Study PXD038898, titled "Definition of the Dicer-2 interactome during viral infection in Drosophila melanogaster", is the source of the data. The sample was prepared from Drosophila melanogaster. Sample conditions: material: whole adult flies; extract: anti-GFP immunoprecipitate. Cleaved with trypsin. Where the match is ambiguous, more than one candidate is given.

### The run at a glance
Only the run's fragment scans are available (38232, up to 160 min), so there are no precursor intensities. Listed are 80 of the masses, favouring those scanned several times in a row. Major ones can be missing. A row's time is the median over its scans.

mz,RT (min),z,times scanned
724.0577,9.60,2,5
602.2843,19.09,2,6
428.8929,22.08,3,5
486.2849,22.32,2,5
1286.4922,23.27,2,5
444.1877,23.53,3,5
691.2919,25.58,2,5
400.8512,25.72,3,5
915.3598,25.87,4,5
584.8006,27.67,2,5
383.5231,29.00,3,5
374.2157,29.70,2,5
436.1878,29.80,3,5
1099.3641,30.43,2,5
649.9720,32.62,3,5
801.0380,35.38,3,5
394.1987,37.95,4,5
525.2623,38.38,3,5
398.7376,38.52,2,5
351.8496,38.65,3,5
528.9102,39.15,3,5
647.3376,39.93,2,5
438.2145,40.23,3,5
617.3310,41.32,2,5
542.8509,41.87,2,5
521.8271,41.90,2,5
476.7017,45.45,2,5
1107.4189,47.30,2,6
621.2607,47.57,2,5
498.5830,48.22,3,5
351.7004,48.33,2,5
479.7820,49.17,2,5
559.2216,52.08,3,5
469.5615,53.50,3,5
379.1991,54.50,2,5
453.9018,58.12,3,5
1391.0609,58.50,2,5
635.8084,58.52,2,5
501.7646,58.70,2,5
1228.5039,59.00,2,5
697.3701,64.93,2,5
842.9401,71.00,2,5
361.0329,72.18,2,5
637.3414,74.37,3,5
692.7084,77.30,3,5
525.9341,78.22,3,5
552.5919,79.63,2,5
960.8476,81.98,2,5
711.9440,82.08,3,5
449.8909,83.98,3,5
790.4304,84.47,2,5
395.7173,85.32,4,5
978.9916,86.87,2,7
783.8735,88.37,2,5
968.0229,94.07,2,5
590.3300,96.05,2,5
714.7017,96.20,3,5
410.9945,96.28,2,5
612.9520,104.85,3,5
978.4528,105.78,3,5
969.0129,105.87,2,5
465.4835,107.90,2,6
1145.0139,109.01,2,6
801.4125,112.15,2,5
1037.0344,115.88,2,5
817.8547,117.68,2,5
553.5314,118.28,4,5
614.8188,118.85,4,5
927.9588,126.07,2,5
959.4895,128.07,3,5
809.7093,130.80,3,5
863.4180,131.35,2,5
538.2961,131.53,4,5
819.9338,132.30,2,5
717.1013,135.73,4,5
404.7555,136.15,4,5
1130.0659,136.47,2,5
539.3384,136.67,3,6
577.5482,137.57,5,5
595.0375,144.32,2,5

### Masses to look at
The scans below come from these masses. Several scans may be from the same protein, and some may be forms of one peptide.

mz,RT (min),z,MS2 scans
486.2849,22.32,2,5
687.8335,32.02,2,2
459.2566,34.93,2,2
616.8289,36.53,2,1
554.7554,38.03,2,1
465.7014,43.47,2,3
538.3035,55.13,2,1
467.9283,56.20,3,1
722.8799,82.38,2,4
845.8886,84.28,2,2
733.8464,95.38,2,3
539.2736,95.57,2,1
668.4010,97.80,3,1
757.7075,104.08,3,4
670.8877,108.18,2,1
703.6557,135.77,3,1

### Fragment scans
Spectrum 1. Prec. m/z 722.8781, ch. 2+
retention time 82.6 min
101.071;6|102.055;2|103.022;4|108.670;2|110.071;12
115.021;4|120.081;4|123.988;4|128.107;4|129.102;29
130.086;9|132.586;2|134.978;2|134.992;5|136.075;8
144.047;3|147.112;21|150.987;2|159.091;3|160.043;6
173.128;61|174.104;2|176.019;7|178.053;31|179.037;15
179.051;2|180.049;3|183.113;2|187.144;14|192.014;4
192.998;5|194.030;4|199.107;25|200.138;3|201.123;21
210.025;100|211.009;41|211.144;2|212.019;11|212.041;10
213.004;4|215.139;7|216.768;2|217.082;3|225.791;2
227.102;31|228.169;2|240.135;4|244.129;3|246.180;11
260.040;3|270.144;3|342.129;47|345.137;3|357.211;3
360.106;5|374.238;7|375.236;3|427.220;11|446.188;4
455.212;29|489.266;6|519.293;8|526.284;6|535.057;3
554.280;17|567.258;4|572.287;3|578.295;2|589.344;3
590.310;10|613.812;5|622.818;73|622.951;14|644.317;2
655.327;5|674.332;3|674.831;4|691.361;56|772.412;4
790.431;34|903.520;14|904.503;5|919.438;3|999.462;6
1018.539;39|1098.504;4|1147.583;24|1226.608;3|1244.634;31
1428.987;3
Assignments: 147.112 y1 +K | 246.180 y2 +V | 374.238 y3 +Q | 489.266 y4 +D | 590.310 y5 +T | 691.361 y6 +T | 790.431 y7 +V | 903.520 y8 +L | 1018.539 y9 +D | 1147.583 y10 +E | 1244.634 y11 +P | 622.818 y11 2+ | 201.123 b2 +TV | 427.220 b4 +PE | 655.327 b6 +DL | 129.102 y1-H2O | 130.086 y1-NH3 | 228.169 y2-H2O | 357.211 y3-NH3 | 674.332 y6-NH3 | 772.412 y7-H2O | 613.812 y11-H2O 2+ | 183.113 b2-H2O | 173.128 a2 | 199.107 internal PE-CO | 217.082 internal TD | 227.102 internal PE | 342.129 internal PED | 345.137 internal TDQ | 446.188 internal TTDQ | 455.212 internal PEDL | 554.280 internal PEDLV | 101.071 Imm-Q | 102.055 Imm-E
Hits: {"TVPEDLVTTDQVK": "secure"}
From: Pre-mRNA-processing factor 19 (Prp19, Q7KLW9)

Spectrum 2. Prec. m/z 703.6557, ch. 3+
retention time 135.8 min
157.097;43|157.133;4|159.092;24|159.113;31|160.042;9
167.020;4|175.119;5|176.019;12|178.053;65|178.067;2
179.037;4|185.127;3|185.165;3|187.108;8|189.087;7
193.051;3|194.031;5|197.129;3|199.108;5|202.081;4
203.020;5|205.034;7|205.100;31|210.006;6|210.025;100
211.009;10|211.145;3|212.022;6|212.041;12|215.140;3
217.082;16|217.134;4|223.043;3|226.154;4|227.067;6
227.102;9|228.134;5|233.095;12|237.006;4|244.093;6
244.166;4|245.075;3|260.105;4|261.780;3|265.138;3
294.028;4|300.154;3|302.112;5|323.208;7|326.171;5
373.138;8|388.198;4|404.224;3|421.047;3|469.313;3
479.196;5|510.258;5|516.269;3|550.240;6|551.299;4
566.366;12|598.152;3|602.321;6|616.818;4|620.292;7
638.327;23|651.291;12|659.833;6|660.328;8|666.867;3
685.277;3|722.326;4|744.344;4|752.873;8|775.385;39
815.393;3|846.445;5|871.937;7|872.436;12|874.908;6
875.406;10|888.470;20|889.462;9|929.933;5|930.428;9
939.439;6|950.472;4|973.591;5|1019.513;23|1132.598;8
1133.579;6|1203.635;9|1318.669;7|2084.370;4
Assignments: 175.119 y1 +R | 404.224 y3 +TQ | 551.299 y4 +F | 638.327 y5 +S | 775.385 y6 +H | 388.198 y6 2+ | 888.470 y7 +I | 1019.513 y8 +M | 510.258 y8 2+ | 1132.598 y9 +L | 1203.635 y10 +A | 602.321 y10 2+ | 1318.669 y11 +D | 659.833 y11 2+ | 752.873 y12 2+ +W | 874.908 y14 2+ +DE | 233.095 b2 +TM | 929.933 y15-H2O 2+ | 930.428 y15-NH3 2+ | 205.100 a2 | 300.154 internal DAL | 373.138 internal QDE | 159.092 Imm-W | 875.406 y14 2+ iso1
Hits: {"TMQDEWDALMIHSFTQR": "secure"}
From: Pre-mRNA-processing factor 19 (Prp19, Q7KLW9)

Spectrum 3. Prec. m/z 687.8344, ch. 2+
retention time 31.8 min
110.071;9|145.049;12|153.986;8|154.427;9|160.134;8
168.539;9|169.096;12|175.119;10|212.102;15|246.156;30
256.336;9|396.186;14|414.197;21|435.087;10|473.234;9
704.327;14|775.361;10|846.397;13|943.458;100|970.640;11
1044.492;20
Assignments: 175.119 y1 +R | 246.156 y2 +A | 704.327 y8 | 775.361 y9 +A | 846.397 y10 +A | 943.458 y11 +P | 1044.492 y12 +T | 212.102 b3-H2O | 414.197 b5-H2O | 169.096 internal PA
Hits: {"GTATTPAAGSAAGDAR": "probable"}
From: Disks large 1 tumor suppressor protein (dlg1, P31007)

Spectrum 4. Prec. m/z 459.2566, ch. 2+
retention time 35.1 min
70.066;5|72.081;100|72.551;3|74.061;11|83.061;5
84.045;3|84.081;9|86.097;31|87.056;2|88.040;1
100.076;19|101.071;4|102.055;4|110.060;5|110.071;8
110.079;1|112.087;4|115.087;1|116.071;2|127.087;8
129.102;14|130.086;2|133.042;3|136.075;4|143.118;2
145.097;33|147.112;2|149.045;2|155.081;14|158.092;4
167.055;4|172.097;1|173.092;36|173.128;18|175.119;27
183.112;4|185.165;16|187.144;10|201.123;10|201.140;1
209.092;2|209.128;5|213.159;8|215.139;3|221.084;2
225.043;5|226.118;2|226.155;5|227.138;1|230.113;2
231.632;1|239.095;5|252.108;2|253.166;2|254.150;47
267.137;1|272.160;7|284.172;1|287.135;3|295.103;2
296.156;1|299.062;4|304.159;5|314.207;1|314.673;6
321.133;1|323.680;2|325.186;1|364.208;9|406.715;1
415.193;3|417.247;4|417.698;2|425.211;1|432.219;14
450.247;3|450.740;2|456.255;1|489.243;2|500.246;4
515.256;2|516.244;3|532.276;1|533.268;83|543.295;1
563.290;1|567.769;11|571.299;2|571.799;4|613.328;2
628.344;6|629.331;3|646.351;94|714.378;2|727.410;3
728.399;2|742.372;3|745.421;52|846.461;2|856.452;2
Assignments: 175.119 y1 +R | 304.159 y2 +E | 432.219 y3 +Q | 533.268 y4 +T | 267.137 y4 2+ | 646.351 y5 +L | 323.680 y5 2+ | 745.421 y6 +V | 846.461 y7 +T | 173.092 b2 +AT | 272.160 b3 +V | 158.092 y1-NH3 | 287.135 y2-NH3 | 415.193 y3-NH3 | 515.256 y4-H2O | 516.244 y4-NH3 | 628.344 y5-H2O | 629.331 y5-NH3 | 314.673 y5-H2O 2+ | 727.410 y6-H2O | 728.399 y6-NH3 | 364.208 y6-H2O 2+ | 155.081 b2-H2O | 254.150 b3-H2O | 145.097 a2 | 450.247 p-H2O 2+ | 450.740 p-NH3 2+ | 173.128 internal TV-CO | 183.112 internal TV-H2O | 185.165 internal VL-CO | 187.144 internal LT-CO | 201.123 internal TV | 213.159 internal VL | 215.139 internal LT | 230.113 internal TQ | 314.207 internal TVL | 72.081 Imm-V | 74.061 Imm-T | 84.045 Imm-E-H2O | 86.097 Imm-L/I | 101.071 Imm-Q | 102.055 Imm-E | 112.087 Imm-R-NH3
Hits: {"ATVLTQER": "secure"}
From: Pre-mRNA-processing factor 19 (Prp19, Q7KLW9)

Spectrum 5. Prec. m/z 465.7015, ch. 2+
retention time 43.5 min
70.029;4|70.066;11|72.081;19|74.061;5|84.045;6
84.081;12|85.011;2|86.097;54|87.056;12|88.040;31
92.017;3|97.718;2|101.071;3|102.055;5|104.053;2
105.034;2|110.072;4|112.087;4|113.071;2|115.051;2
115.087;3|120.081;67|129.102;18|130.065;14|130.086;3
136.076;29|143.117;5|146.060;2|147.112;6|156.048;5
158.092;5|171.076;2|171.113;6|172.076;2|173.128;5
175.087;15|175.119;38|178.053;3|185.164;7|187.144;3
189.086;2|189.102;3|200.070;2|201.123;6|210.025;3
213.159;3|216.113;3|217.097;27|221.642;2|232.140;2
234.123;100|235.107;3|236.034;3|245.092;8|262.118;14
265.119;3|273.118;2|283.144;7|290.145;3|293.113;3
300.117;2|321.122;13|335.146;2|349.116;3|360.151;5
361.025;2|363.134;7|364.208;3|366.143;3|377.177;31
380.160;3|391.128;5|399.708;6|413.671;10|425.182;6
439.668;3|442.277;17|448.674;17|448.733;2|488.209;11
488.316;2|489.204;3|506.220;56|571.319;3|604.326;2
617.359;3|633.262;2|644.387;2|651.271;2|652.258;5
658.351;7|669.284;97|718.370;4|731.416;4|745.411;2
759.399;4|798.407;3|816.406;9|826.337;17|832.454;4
Assignments: 175.119 y1 +R | 290.145 y2 +D | 377.177 y3 +S | 506.220 y4 +E | 669.284 y5 +Y | 335.146 y5 2+ | 262.118 b2 +NF | 425.182 b3 +Y | 158.092 y1-NH3 | 273.118 y2-NH3 | 360.151 y3-NH3 | 488.209 y4-H2O | 651.271 y5-H2O | 652.258 y5-NH3 | 245.092 b2-NH3 | 87.056 a1 | 234.123 a2 | 265.119 internal YE-CO | 293.113 internal YE | 84.045 Imm-E-H2O | 88.040 Imm-D | 102.055 Imm-E | 112.087 Imm-R-NH3 | 120.081 Imm-F | 136.076 Imm-Y
Hits: {"NFYESDR": "secure"}
From: RE45003p (CG14500, Q5BIF1)
Apparently also in the isolation window: IGTSEPIGR, charge 2, m/z 465.26; its peaks: 171.113 b2 | 232.140 y2 | 442.277 y4 | 571.319 y5 | 658.351 y6 | 759.399 y7

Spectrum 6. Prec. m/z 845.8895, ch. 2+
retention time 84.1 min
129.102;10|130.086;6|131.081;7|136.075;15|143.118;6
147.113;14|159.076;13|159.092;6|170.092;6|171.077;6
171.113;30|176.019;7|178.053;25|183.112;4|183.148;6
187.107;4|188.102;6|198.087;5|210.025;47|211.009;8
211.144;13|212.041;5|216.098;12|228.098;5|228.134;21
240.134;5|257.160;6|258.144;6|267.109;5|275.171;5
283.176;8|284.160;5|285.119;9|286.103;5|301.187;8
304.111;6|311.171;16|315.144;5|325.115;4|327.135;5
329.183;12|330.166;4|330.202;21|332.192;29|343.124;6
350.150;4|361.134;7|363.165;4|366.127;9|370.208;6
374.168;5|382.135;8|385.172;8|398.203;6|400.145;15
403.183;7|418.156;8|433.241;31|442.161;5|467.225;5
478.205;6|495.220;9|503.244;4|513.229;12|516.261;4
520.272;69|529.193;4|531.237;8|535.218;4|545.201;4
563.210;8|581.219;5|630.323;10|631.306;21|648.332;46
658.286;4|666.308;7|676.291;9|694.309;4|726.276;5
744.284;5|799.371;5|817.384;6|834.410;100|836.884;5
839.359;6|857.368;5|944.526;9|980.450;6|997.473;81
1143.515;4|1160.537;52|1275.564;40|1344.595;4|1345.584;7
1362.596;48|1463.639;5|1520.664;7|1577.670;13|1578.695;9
Assignments: 147.113 y1 +K | 275.171 y2 +Q | 332.192 y3 +G | 433.241 y4 +T | 520.272 y5 +S | 648.332 y6 +Q | 834.410 y7 +W | 997.473 y8 +Y | 1160.537 y9 +Y | 1275.564 y10 +D | 1362.596 y11 +S | 1463.639 y12 +T | 1520.664 y13 +G | 171.113 b2 +LG | 228.134 b3 +G | 329.183 b4 +T | 531.237 b6 +SD | 694.309 b7 +Y | 857.368 b8 +Y | 129.102 y1-H2O | 130.086 y1-NH3 | 257.160 y2-H2O | 258.144 y2-NH3 | 503.244 y5-NH3 | 630.323 y6-H2O | 631.306 y6-NH3 | 817.384 y7-NH3 | 980.450 y8-NH3 | 1143.515 y9-NH3 | 1344.595 y11-H2O | 311.171 b4-H2O | 398.203 b5-H2O | 513.229 b6-H2O | 676.291 b7-H2O | 839.359 b8-H2O | 143.118 a2 | 301.187 a4 | 666.308 a7 | 836.884 p-H2O 2+ | 131.081 internal GT-CO | 159.076 internal GT | 188.102 internal QS-CO | 198.087 internal QS-H2O | 216.098 internal QS | 286.103 internal TSD-H2O | 304.111 internal TSD | 315.144 internal WQ | 327.135 internal YY | 350.150 internal YW | 361.134 internal GTSD | 366.127 internal SDY | 374.168 internal QSTG | 442.161 internal DYY | 478.205 internal YWQ | 529.193 internal SDYY | 136.075 Imm-Y | 159.092 Imm-W
Hits: {"LGGTSDYYWQSTGQK": "secure"}
From: RE45003p (CG14500, Q5BIF1)

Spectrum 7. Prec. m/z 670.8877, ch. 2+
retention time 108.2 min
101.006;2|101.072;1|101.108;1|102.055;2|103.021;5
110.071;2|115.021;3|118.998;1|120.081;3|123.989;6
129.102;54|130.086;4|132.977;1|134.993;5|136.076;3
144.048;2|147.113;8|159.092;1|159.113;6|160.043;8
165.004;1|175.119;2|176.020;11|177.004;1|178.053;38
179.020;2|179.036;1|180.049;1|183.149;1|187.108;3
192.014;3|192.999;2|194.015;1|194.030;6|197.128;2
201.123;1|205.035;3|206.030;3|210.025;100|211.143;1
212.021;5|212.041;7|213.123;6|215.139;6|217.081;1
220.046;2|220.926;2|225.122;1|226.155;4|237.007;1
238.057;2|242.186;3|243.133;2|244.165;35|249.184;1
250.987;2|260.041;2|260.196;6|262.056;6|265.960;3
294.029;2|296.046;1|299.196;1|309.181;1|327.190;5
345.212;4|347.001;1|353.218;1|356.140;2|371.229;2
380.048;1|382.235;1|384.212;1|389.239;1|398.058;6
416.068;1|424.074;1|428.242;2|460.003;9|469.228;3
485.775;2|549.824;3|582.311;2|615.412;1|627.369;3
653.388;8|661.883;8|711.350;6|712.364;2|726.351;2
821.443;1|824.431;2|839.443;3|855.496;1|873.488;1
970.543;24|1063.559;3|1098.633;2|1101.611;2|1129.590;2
Assignments: 147.113 y1 +K | 260.196 y2 +I | 389.239 y3 +E | 615.412 y5 +LI | 873.488 y7 +EE | 970.543 y8 +P | 485.775 y8 2+ | 1098.633 y9 +K | 549.824 y9 2+ | 243.133 b2 +EL | 371.229 b3 +K | 839.443 b7 | 129.102 y1-H2O | 130.086 y1-NH3 | 242.186 y2-H2O | 428.242 y7-H2O 2+ | 225.122 b2-H2O | 353.218 b3-H2O | 821.443 b7-H2O | 1063.559 b9-H2O | 102.055 a1 | 215.139 a2 | 661.883 p-H2O 2+ | 101.108 Imm-K
Hits: {"ELKPEELIEIK": "secure"}
From: Pre-mRNA-processing factor 19 (Prp19, Q7KLW9)

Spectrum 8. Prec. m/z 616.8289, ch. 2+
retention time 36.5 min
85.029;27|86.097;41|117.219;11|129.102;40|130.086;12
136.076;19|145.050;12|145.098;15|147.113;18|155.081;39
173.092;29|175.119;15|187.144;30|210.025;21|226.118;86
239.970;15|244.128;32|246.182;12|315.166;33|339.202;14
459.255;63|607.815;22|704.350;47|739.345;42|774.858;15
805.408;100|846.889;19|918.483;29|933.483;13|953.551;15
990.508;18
Assignments: 147.113 y1 +K | 459.255 y4 +PSQ | 704.350 y7 +SAS | 805.408 y8 +T | 918.483 y9 +L | 173.092 b2 +AT | 244.128 b3 +A | 315.166 b4 +A | 129.102 y1-H2O | 130.086 y1-NH3 | 155.081 b2-H2O | 226.118 b3-H2O | 145.098 a2 | 607.815 p-H2O 2+ | 86.097 Imm-L/I
Hits: {"ATAALTSASPSQK": "secure"}
From: UpSET, isoform A (upSET, Q9VUB5)

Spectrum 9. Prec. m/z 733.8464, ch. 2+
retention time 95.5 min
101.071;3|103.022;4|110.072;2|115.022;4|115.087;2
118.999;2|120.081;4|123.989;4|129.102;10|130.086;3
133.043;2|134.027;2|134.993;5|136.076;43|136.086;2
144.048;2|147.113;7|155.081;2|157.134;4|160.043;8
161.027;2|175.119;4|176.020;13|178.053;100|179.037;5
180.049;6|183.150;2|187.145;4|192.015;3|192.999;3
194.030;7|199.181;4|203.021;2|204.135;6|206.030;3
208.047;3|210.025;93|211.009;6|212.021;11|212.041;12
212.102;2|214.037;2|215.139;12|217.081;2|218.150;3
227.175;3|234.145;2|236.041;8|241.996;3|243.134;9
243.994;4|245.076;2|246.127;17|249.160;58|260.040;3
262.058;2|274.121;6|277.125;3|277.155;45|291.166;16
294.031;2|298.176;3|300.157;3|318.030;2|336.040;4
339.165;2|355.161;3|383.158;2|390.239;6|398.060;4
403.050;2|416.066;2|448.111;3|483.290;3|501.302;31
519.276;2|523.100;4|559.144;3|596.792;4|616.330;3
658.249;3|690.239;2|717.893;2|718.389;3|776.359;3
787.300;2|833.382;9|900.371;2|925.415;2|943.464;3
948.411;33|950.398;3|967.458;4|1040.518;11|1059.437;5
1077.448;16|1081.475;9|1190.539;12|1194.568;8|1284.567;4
Assignments: 147.113 y1 +K | 204.135 y2 +G | 291.166 y3 +S | 501.302 y5 +PI | 616.330 y6 +D | 776.359 y7 +C(+57.02) | 833.382 y8 +G | 948.411 y9 +N(+0.98) | 1077.448 y10 +E | 1190.539 y11 +L | 277.155 b2 +YL | 390.239 b3 +L | 519.276 b4 +E | 129.102 y1-H2O | 130.086 y1-NH3 | 483.290 y5-H2O | 300.157 y6-NH3 2+ | 1059.437 y10-H2O | 249.160 a2 | 298.176 internal PIS | 448.111 internal N(+0.98)GC(+57.02)D | 133.043 Imm-C(cam) | 136.076 Imm-Y
Hits: {"YLLEN(+0.98)GC(+57.02)DPISGK": "secure"}
From: Pre-mRNA-processing factor 19 (Prp19, Q7KLW9)

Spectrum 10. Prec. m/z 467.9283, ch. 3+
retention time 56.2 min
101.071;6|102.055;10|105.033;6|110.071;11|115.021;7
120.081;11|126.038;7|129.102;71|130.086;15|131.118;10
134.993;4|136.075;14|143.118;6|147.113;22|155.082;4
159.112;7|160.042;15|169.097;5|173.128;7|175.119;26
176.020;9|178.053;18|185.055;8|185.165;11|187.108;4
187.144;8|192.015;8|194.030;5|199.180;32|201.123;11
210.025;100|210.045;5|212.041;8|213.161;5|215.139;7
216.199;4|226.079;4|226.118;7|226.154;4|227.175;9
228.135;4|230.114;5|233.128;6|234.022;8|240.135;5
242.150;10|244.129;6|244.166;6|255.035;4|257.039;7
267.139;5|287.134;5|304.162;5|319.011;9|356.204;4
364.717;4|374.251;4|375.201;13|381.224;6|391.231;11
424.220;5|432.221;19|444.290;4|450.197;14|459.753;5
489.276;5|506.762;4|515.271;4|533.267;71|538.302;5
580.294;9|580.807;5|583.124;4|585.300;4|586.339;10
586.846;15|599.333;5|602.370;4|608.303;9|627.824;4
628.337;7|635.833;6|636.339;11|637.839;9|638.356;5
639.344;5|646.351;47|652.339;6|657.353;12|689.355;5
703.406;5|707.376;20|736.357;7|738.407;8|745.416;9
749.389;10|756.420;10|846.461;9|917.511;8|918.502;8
Relative to scan 4, the neutral mass is about 484.26 Da heavier. The peaks in common include that scan's y1, y2, y3, y4, y4 2+, y5, y6 and y7. Moved by the same mass: scan 4's b2 to 657.353 (b6 here), b3 to 756.420 (b7 here).
Assignments: 175.119 y1 +R | 304.162 y2 +E | 432.221 y3 +Q | 533.267 y4 +T | 267.139 y4 2+ | 646.351 y5 +L | 745.416 y6 +V | 846.461 y7 +T | 917.511 y8 +A | 580.807 y10 2+ +DK | 242.150 b2 +LQ | 657.353 b6 | 756.420 b7 +V | 287.134 y2-NH3 | 628.337 y5-H2O | 635.833 y11-H2O 2+ | 636.339 y11-NH3 2+ | 538.302 b5-H2O | 639.344 b6-H2O | 738.407 b7-H2O | 101.071 Imm-Q | 102.055 Imm-E
Hits: {"LQDKATVLTQER": "secure"}
From: Pre-mRNA-processing factor 19 (Prp19, Q7KLW9)

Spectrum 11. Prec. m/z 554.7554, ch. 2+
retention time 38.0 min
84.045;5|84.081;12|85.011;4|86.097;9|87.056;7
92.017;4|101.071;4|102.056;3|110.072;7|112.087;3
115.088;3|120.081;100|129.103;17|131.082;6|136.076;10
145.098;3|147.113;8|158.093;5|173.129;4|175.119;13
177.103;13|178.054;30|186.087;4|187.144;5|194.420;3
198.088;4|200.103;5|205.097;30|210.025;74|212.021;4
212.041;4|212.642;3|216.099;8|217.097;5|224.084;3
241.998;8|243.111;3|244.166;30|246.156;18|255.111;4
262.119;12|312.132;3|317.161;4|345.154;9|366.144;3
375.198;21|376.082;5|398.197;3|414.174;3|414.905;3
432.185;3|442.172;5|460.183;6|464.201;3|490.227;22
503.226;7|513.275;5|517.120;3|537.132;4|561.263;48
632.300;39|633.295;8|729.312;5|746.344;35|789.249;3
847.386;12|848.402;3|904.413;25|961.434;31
Assignments: 175.119 y1 +R | 246.156 y2 +A | 375.198 y3 +E | 490.227 y4 +D | 561.263 y5 +A | 632.300 y6 +A | 746.344 y7 +N | 847.386 y8 +T | 904.413 y9 +G | 961.434 y10 +G | 205.097 b2 +FG | 262.119 b3 +G | 158.093 y1-NH3 | 729.312 y7-NH3 | 345.154 b4-H2O | 460.183 b5-NH3 | 177.103 a2 | 186.087 internal NA | 198.088 internal TN-H2O | 216.099 internal TN | 84.045 Imm-E-H2O | 87.056 Imm-N | 102.056 Imm-E | 112.087 Imm-R-NH3 | 120.081 Imm-F
Hits: {"FGGTNAADEAR": "secure"}
From: Isoform B of Eye-specific diacylglycerol kinase (rdgA, Q09103-3)

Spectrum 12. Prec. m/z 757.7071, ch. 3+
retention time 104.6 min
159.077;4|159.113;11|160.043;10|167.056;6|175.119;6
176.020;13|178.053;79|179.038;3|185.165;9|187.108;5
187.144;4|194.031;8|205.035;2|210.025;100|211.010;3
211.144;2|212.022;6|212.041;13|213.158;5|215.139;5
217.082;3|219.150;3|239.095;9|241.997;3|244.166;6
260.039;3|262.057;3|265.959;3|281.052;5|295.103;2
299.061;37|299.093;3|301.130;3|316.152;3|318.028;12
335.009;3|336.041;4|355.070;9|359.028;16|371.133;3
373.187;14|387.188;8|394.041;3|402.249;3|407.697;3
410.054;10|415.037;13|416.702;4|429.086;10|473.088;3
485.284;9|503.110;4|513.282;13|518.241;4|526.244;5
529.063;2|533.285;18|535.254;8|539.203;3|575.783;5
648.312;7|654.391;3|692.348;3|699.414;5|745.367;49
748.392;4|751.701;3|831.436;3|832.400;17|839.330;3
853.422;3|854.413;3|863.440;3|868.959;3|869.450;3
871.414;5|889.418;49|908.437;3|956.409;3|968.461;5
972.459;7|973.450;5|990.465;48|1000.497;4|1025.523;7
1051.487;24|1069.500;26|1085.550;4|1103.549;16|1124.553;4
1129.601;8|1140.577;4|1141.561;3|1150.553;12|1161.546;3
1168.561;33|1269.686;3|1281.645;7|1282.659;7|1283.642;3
Assignments: 175.119 y1 +R | 402.249 y3 +NI | 533.285 y4 +M | 648.312 y5 +D | 745.367 y6 +P | 373.187 y6 2+ | 832.400 y7 +S | 416.702 y7 2+ | 889.418 y8 +G | 990.465 y9 +T | 1103.549 y10 +I | 213.158 b2 +VI | 513.282 b4 +YH | 853.422 b7 +PNE | 1069.500 b9 +DT | 535.254 b9 2+ | 1168.561 b10 +V | 1281.645 b11 +I | 316.152 y5-NH3 2+ | 407.697 y7-H2O 2+ | 871.414 y8-H2O | 972.459 y9-H2O | 973.450 y9-NH3 | 1085.550 y10-H2O | 1051.487 b9-H2O | 526.244 b9-H2O 2+ | 1150.553 b10-H2O | 575.783 b10-H2O 2+ | 185.165 a2 | 485.284 a4 | 751.701 p-H2O 3+ | 159.077 internal TG | 187.144 internal IT-CO | 215.139 internal IT | 217.082 internal DT | 301.130 internal YH
Hits: {"VIYHPNEDTVITGSPDMNIR": "secure"}
From: Pre-mRNA-processing factor 19 (Prp19, Q7KLW9)

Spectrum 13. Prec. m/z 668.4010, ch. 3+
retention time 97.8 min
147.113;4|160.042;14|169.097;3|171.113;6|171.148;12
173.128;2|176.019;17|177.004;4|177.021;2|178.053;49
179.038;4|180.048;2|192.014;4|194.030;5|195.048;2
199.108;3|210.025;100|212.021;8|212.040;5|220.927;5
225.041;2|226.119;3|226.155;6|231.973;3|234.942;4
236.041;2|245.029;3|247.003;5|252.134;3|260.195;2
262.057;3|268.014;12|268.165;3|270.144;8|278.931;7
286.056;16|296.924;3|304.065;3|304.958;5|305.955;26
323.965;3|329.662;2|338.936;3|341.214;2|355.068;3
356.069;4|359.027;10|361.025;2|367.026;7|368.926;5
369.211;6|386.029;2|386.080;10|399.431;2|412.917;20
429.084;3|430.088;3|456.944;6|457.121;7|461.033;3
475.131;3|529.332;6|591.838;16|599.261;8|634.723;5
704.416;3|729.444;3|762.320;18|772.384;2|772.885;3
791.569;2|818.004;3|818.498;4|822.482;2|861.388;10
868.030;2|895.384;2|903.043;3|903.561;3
Assignments: 147.113 y1 +K | 260.195 y2 +L | 529.332 y5 +PAT | 729.444 y7 +SI | 591.838 y12 2+ | 704.416 y14 2+ +PK | 818.004 y16 2+ +VK | 903.043 y18 2+ +AV | 199.108 b2 +TP | 270.144 b3 +A | 369.211 b4 +V | 252.134 b3-H2O | 171.113 a2 | 341.214 a4 | 818.498 y16 2+ iso1
Hits: {"TPAVVKPKPPSATSIPATLK": "probable"}
From: Pre-mRNA-processing factor 19 (Prp19, Q7KLW9)

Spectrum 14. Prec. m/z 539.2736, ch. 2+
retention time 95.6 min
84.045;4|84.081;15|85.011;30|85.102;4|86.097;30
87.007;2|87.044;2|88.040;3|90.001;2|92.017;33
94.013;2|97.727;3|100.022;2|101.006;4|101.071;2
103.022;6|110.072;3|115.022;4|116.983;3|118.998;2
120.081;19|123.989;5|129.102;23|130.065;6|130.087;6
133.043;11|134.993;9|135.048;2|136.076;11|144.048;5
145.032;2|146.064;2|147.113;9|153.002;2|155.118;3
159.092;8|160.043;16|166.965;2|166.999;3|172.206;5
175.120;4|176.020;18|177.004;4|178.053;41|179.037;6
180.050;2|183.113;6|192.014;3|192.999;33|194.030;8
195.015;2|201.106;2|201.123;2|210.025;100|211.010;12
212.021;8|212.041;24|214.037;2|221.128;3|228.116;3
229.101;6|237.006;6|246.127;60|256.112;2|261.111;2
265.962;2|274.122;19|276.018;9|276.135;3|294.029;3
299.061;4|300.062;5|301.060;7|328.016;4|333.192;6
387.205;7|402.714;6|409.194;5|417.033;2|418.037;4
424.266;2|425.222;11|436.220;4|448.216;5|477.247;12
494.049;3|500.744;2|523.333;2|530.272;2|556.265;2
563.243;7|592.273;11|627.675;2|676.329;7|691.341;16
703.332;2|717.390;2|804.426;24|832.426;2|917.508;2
Assignments: 147.113 y1 +K | 333.192 y2 +W | 477.247 y4 +GS | 592.273 y5 +D | 691.341 y6 +V | 804.426 y7 +L | 402.714 y7 2+ | 917.508 y8 +L | 274.122 b2 +C(+57.02)L | 387.205 b3 +L | 129.102 y1-H2O | 130.087 y1-NH3 | 256.112 b2-H2O | 133.043 a1 | 246.127 a2 | 530.272 p-H2O 2+ | 84.081 Imm-K-NH3 | 86.097 Imm-L/I | 88.040 Imm-D | 159.092 Imm-W
Hits: {"C(+57.02)LLVDGSWK": "secure"}
From: RE45003p (CG14500, Q5BIF1)

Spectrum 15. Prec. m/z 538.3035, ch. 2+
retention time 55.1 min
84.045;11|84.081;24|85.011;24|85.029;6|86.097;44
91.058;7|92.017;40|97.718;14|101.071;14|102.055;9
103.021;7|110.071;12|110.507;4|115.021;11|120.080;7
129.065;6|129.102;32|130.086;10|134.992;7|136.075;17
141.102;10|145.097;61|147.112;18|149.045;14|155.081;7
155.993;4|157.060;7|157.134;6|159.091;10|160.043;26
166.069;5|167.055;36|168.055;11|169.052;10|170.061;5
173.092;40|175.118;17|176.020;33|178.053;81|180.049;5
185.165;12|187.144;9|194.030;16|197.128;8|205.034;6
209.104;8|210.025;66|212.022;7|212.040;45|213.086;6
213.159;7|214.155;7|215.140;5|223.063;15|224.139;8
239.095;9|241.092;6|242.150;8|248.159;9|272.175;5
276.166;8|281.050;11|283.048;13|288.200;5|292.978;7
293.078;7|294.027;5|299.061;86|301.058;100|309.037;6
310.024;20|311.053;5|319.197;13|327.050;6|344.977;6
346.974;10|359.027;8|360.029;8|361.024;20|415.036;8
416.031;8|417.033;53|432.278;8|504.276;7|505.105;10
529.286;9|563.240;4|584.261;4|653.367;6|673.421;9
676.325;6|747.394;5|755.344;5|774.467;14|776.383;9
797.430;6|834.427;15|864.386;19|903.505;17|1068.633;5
Assignments: 147.112 y1 +K | 248.159 y2 +T | 319.197 y3 +A | 432.278 y4 +I | 673.421 y6 +LQ | 774.467 y7 +T | 903.505 y8 +E | 173.092 b2 +TA | 129.102 y1-H2O | 130.086 y1-NH3 | 155.081 b2-H2O | 145.097 a2 | 84.045 Imm-E-H2O | 84.081 Imm-K-NH3 | 86.097 Imm-L/I | 101.071 Imm-Q | 102.055 Imm-E
Hits: {"TAETLQIATK": "secure"}
From: Disks large 1 tumor suppressor protein (dlg1, P31007)

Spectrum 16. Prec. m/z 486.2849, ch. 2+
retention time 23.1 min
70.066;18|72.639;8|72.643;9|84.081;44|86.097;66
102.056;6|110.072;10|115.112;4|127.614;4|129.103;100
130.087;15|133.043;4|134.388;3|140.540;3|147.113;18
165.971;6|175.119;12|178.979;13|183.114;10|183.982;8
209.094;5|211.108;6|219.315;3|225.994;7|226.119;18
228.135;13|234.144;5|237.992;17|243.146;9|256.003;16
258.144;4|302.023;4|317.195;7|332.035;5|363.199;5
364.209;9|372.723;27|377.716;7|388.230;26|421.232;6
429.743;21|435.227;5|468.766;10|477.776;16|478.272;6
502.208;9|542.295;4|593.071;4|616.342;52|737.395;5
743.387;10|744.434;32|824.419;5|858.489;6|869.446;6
Assignments: 175.119 y1 +R | 317.195 y3 +AA | 388.230 y4 +A | 616.342 y6 +EV | 744.434 y7 +K | 372.723 y7 2+ | 429.743 y8 2+ +N | 228.135 b2 +LN | 364.209 y7-NH3 2+ | 421.232 y8-NH3 2+ | 211.108 b2-NH3 | 477.776 p-NH3 2+ | 84.081 Imm-K-NH3 | 86.097 Imm-L/I | 102.056 Imm-E
Hits: {"LNKEVAAAR": "probable"}
From: Pre-mRNA-processing factor 19 (Prp19, Q7KLW9)

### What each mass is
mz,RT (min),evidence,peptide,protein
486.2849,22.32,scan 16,LNKEVAAAR,Prp19
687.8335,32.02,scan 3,GTATTPAAGSAAGDAR,dlg1
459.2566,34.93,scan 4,ATVLTQER,Prp19
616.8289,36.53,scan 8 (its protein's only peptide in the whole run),ATAALTSASPSQK,upSET (rests on one peptide)
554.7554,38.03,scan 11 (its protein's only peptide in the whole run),FGGTNAADEAR,rdgA (rests on one peptide)
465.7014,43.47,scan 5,NFYESDR,RE45003p (Q5BIF1)
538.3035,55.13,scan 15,TAETLQIATK,dlg1
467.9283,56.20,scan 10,LQDKATVLTQER,Prp19
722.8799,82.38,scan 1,TVPEDLVTTDQVK,Prp19
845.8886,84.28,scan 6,LGGTSDYYWQSTGQK,RE45003p (Q5BIF1)
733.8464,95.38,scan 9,YLLEN(+0.98)GC(+57.02)DPISGK,Prp19
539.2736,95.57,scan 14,C(+57.02)LLVDGSWK,RE45003p (Q5BIF1)
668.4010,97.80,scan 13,TPAVVKPKPPSATSIPATLK,Prp19
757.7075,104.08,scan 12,VIYHPNEDTVITGSPDMNIR,Prp19
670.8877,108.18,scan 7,ELKPEELIEIK,Prp19
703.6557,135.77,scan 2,TMQDEWDALMIHSFTQR,Prp19

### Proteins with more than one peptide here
- Scans 1, 2, 4, 7, 9, 10, 12, 13 and 16: 9 peptides of Pre-mRNA-processing factor 19 (Prp19, Q7KLW9). These scans cover residues 33-93, 120-128, 177-188, 194-206 and 271-290 of its 505 residues.
- Scans 3 and 15: 2 peptides of Disks large 1 tumor suppressor protein (dlg1, P31007). These scans cover residues 71-80 and 304-319 of its 970 residues.
- Scans 5, 6 and 14: 3 peptides of RE45003p (CG14500, Q5BIF1). These scans cover residues 45-60 and 102-116 of its 193 residues.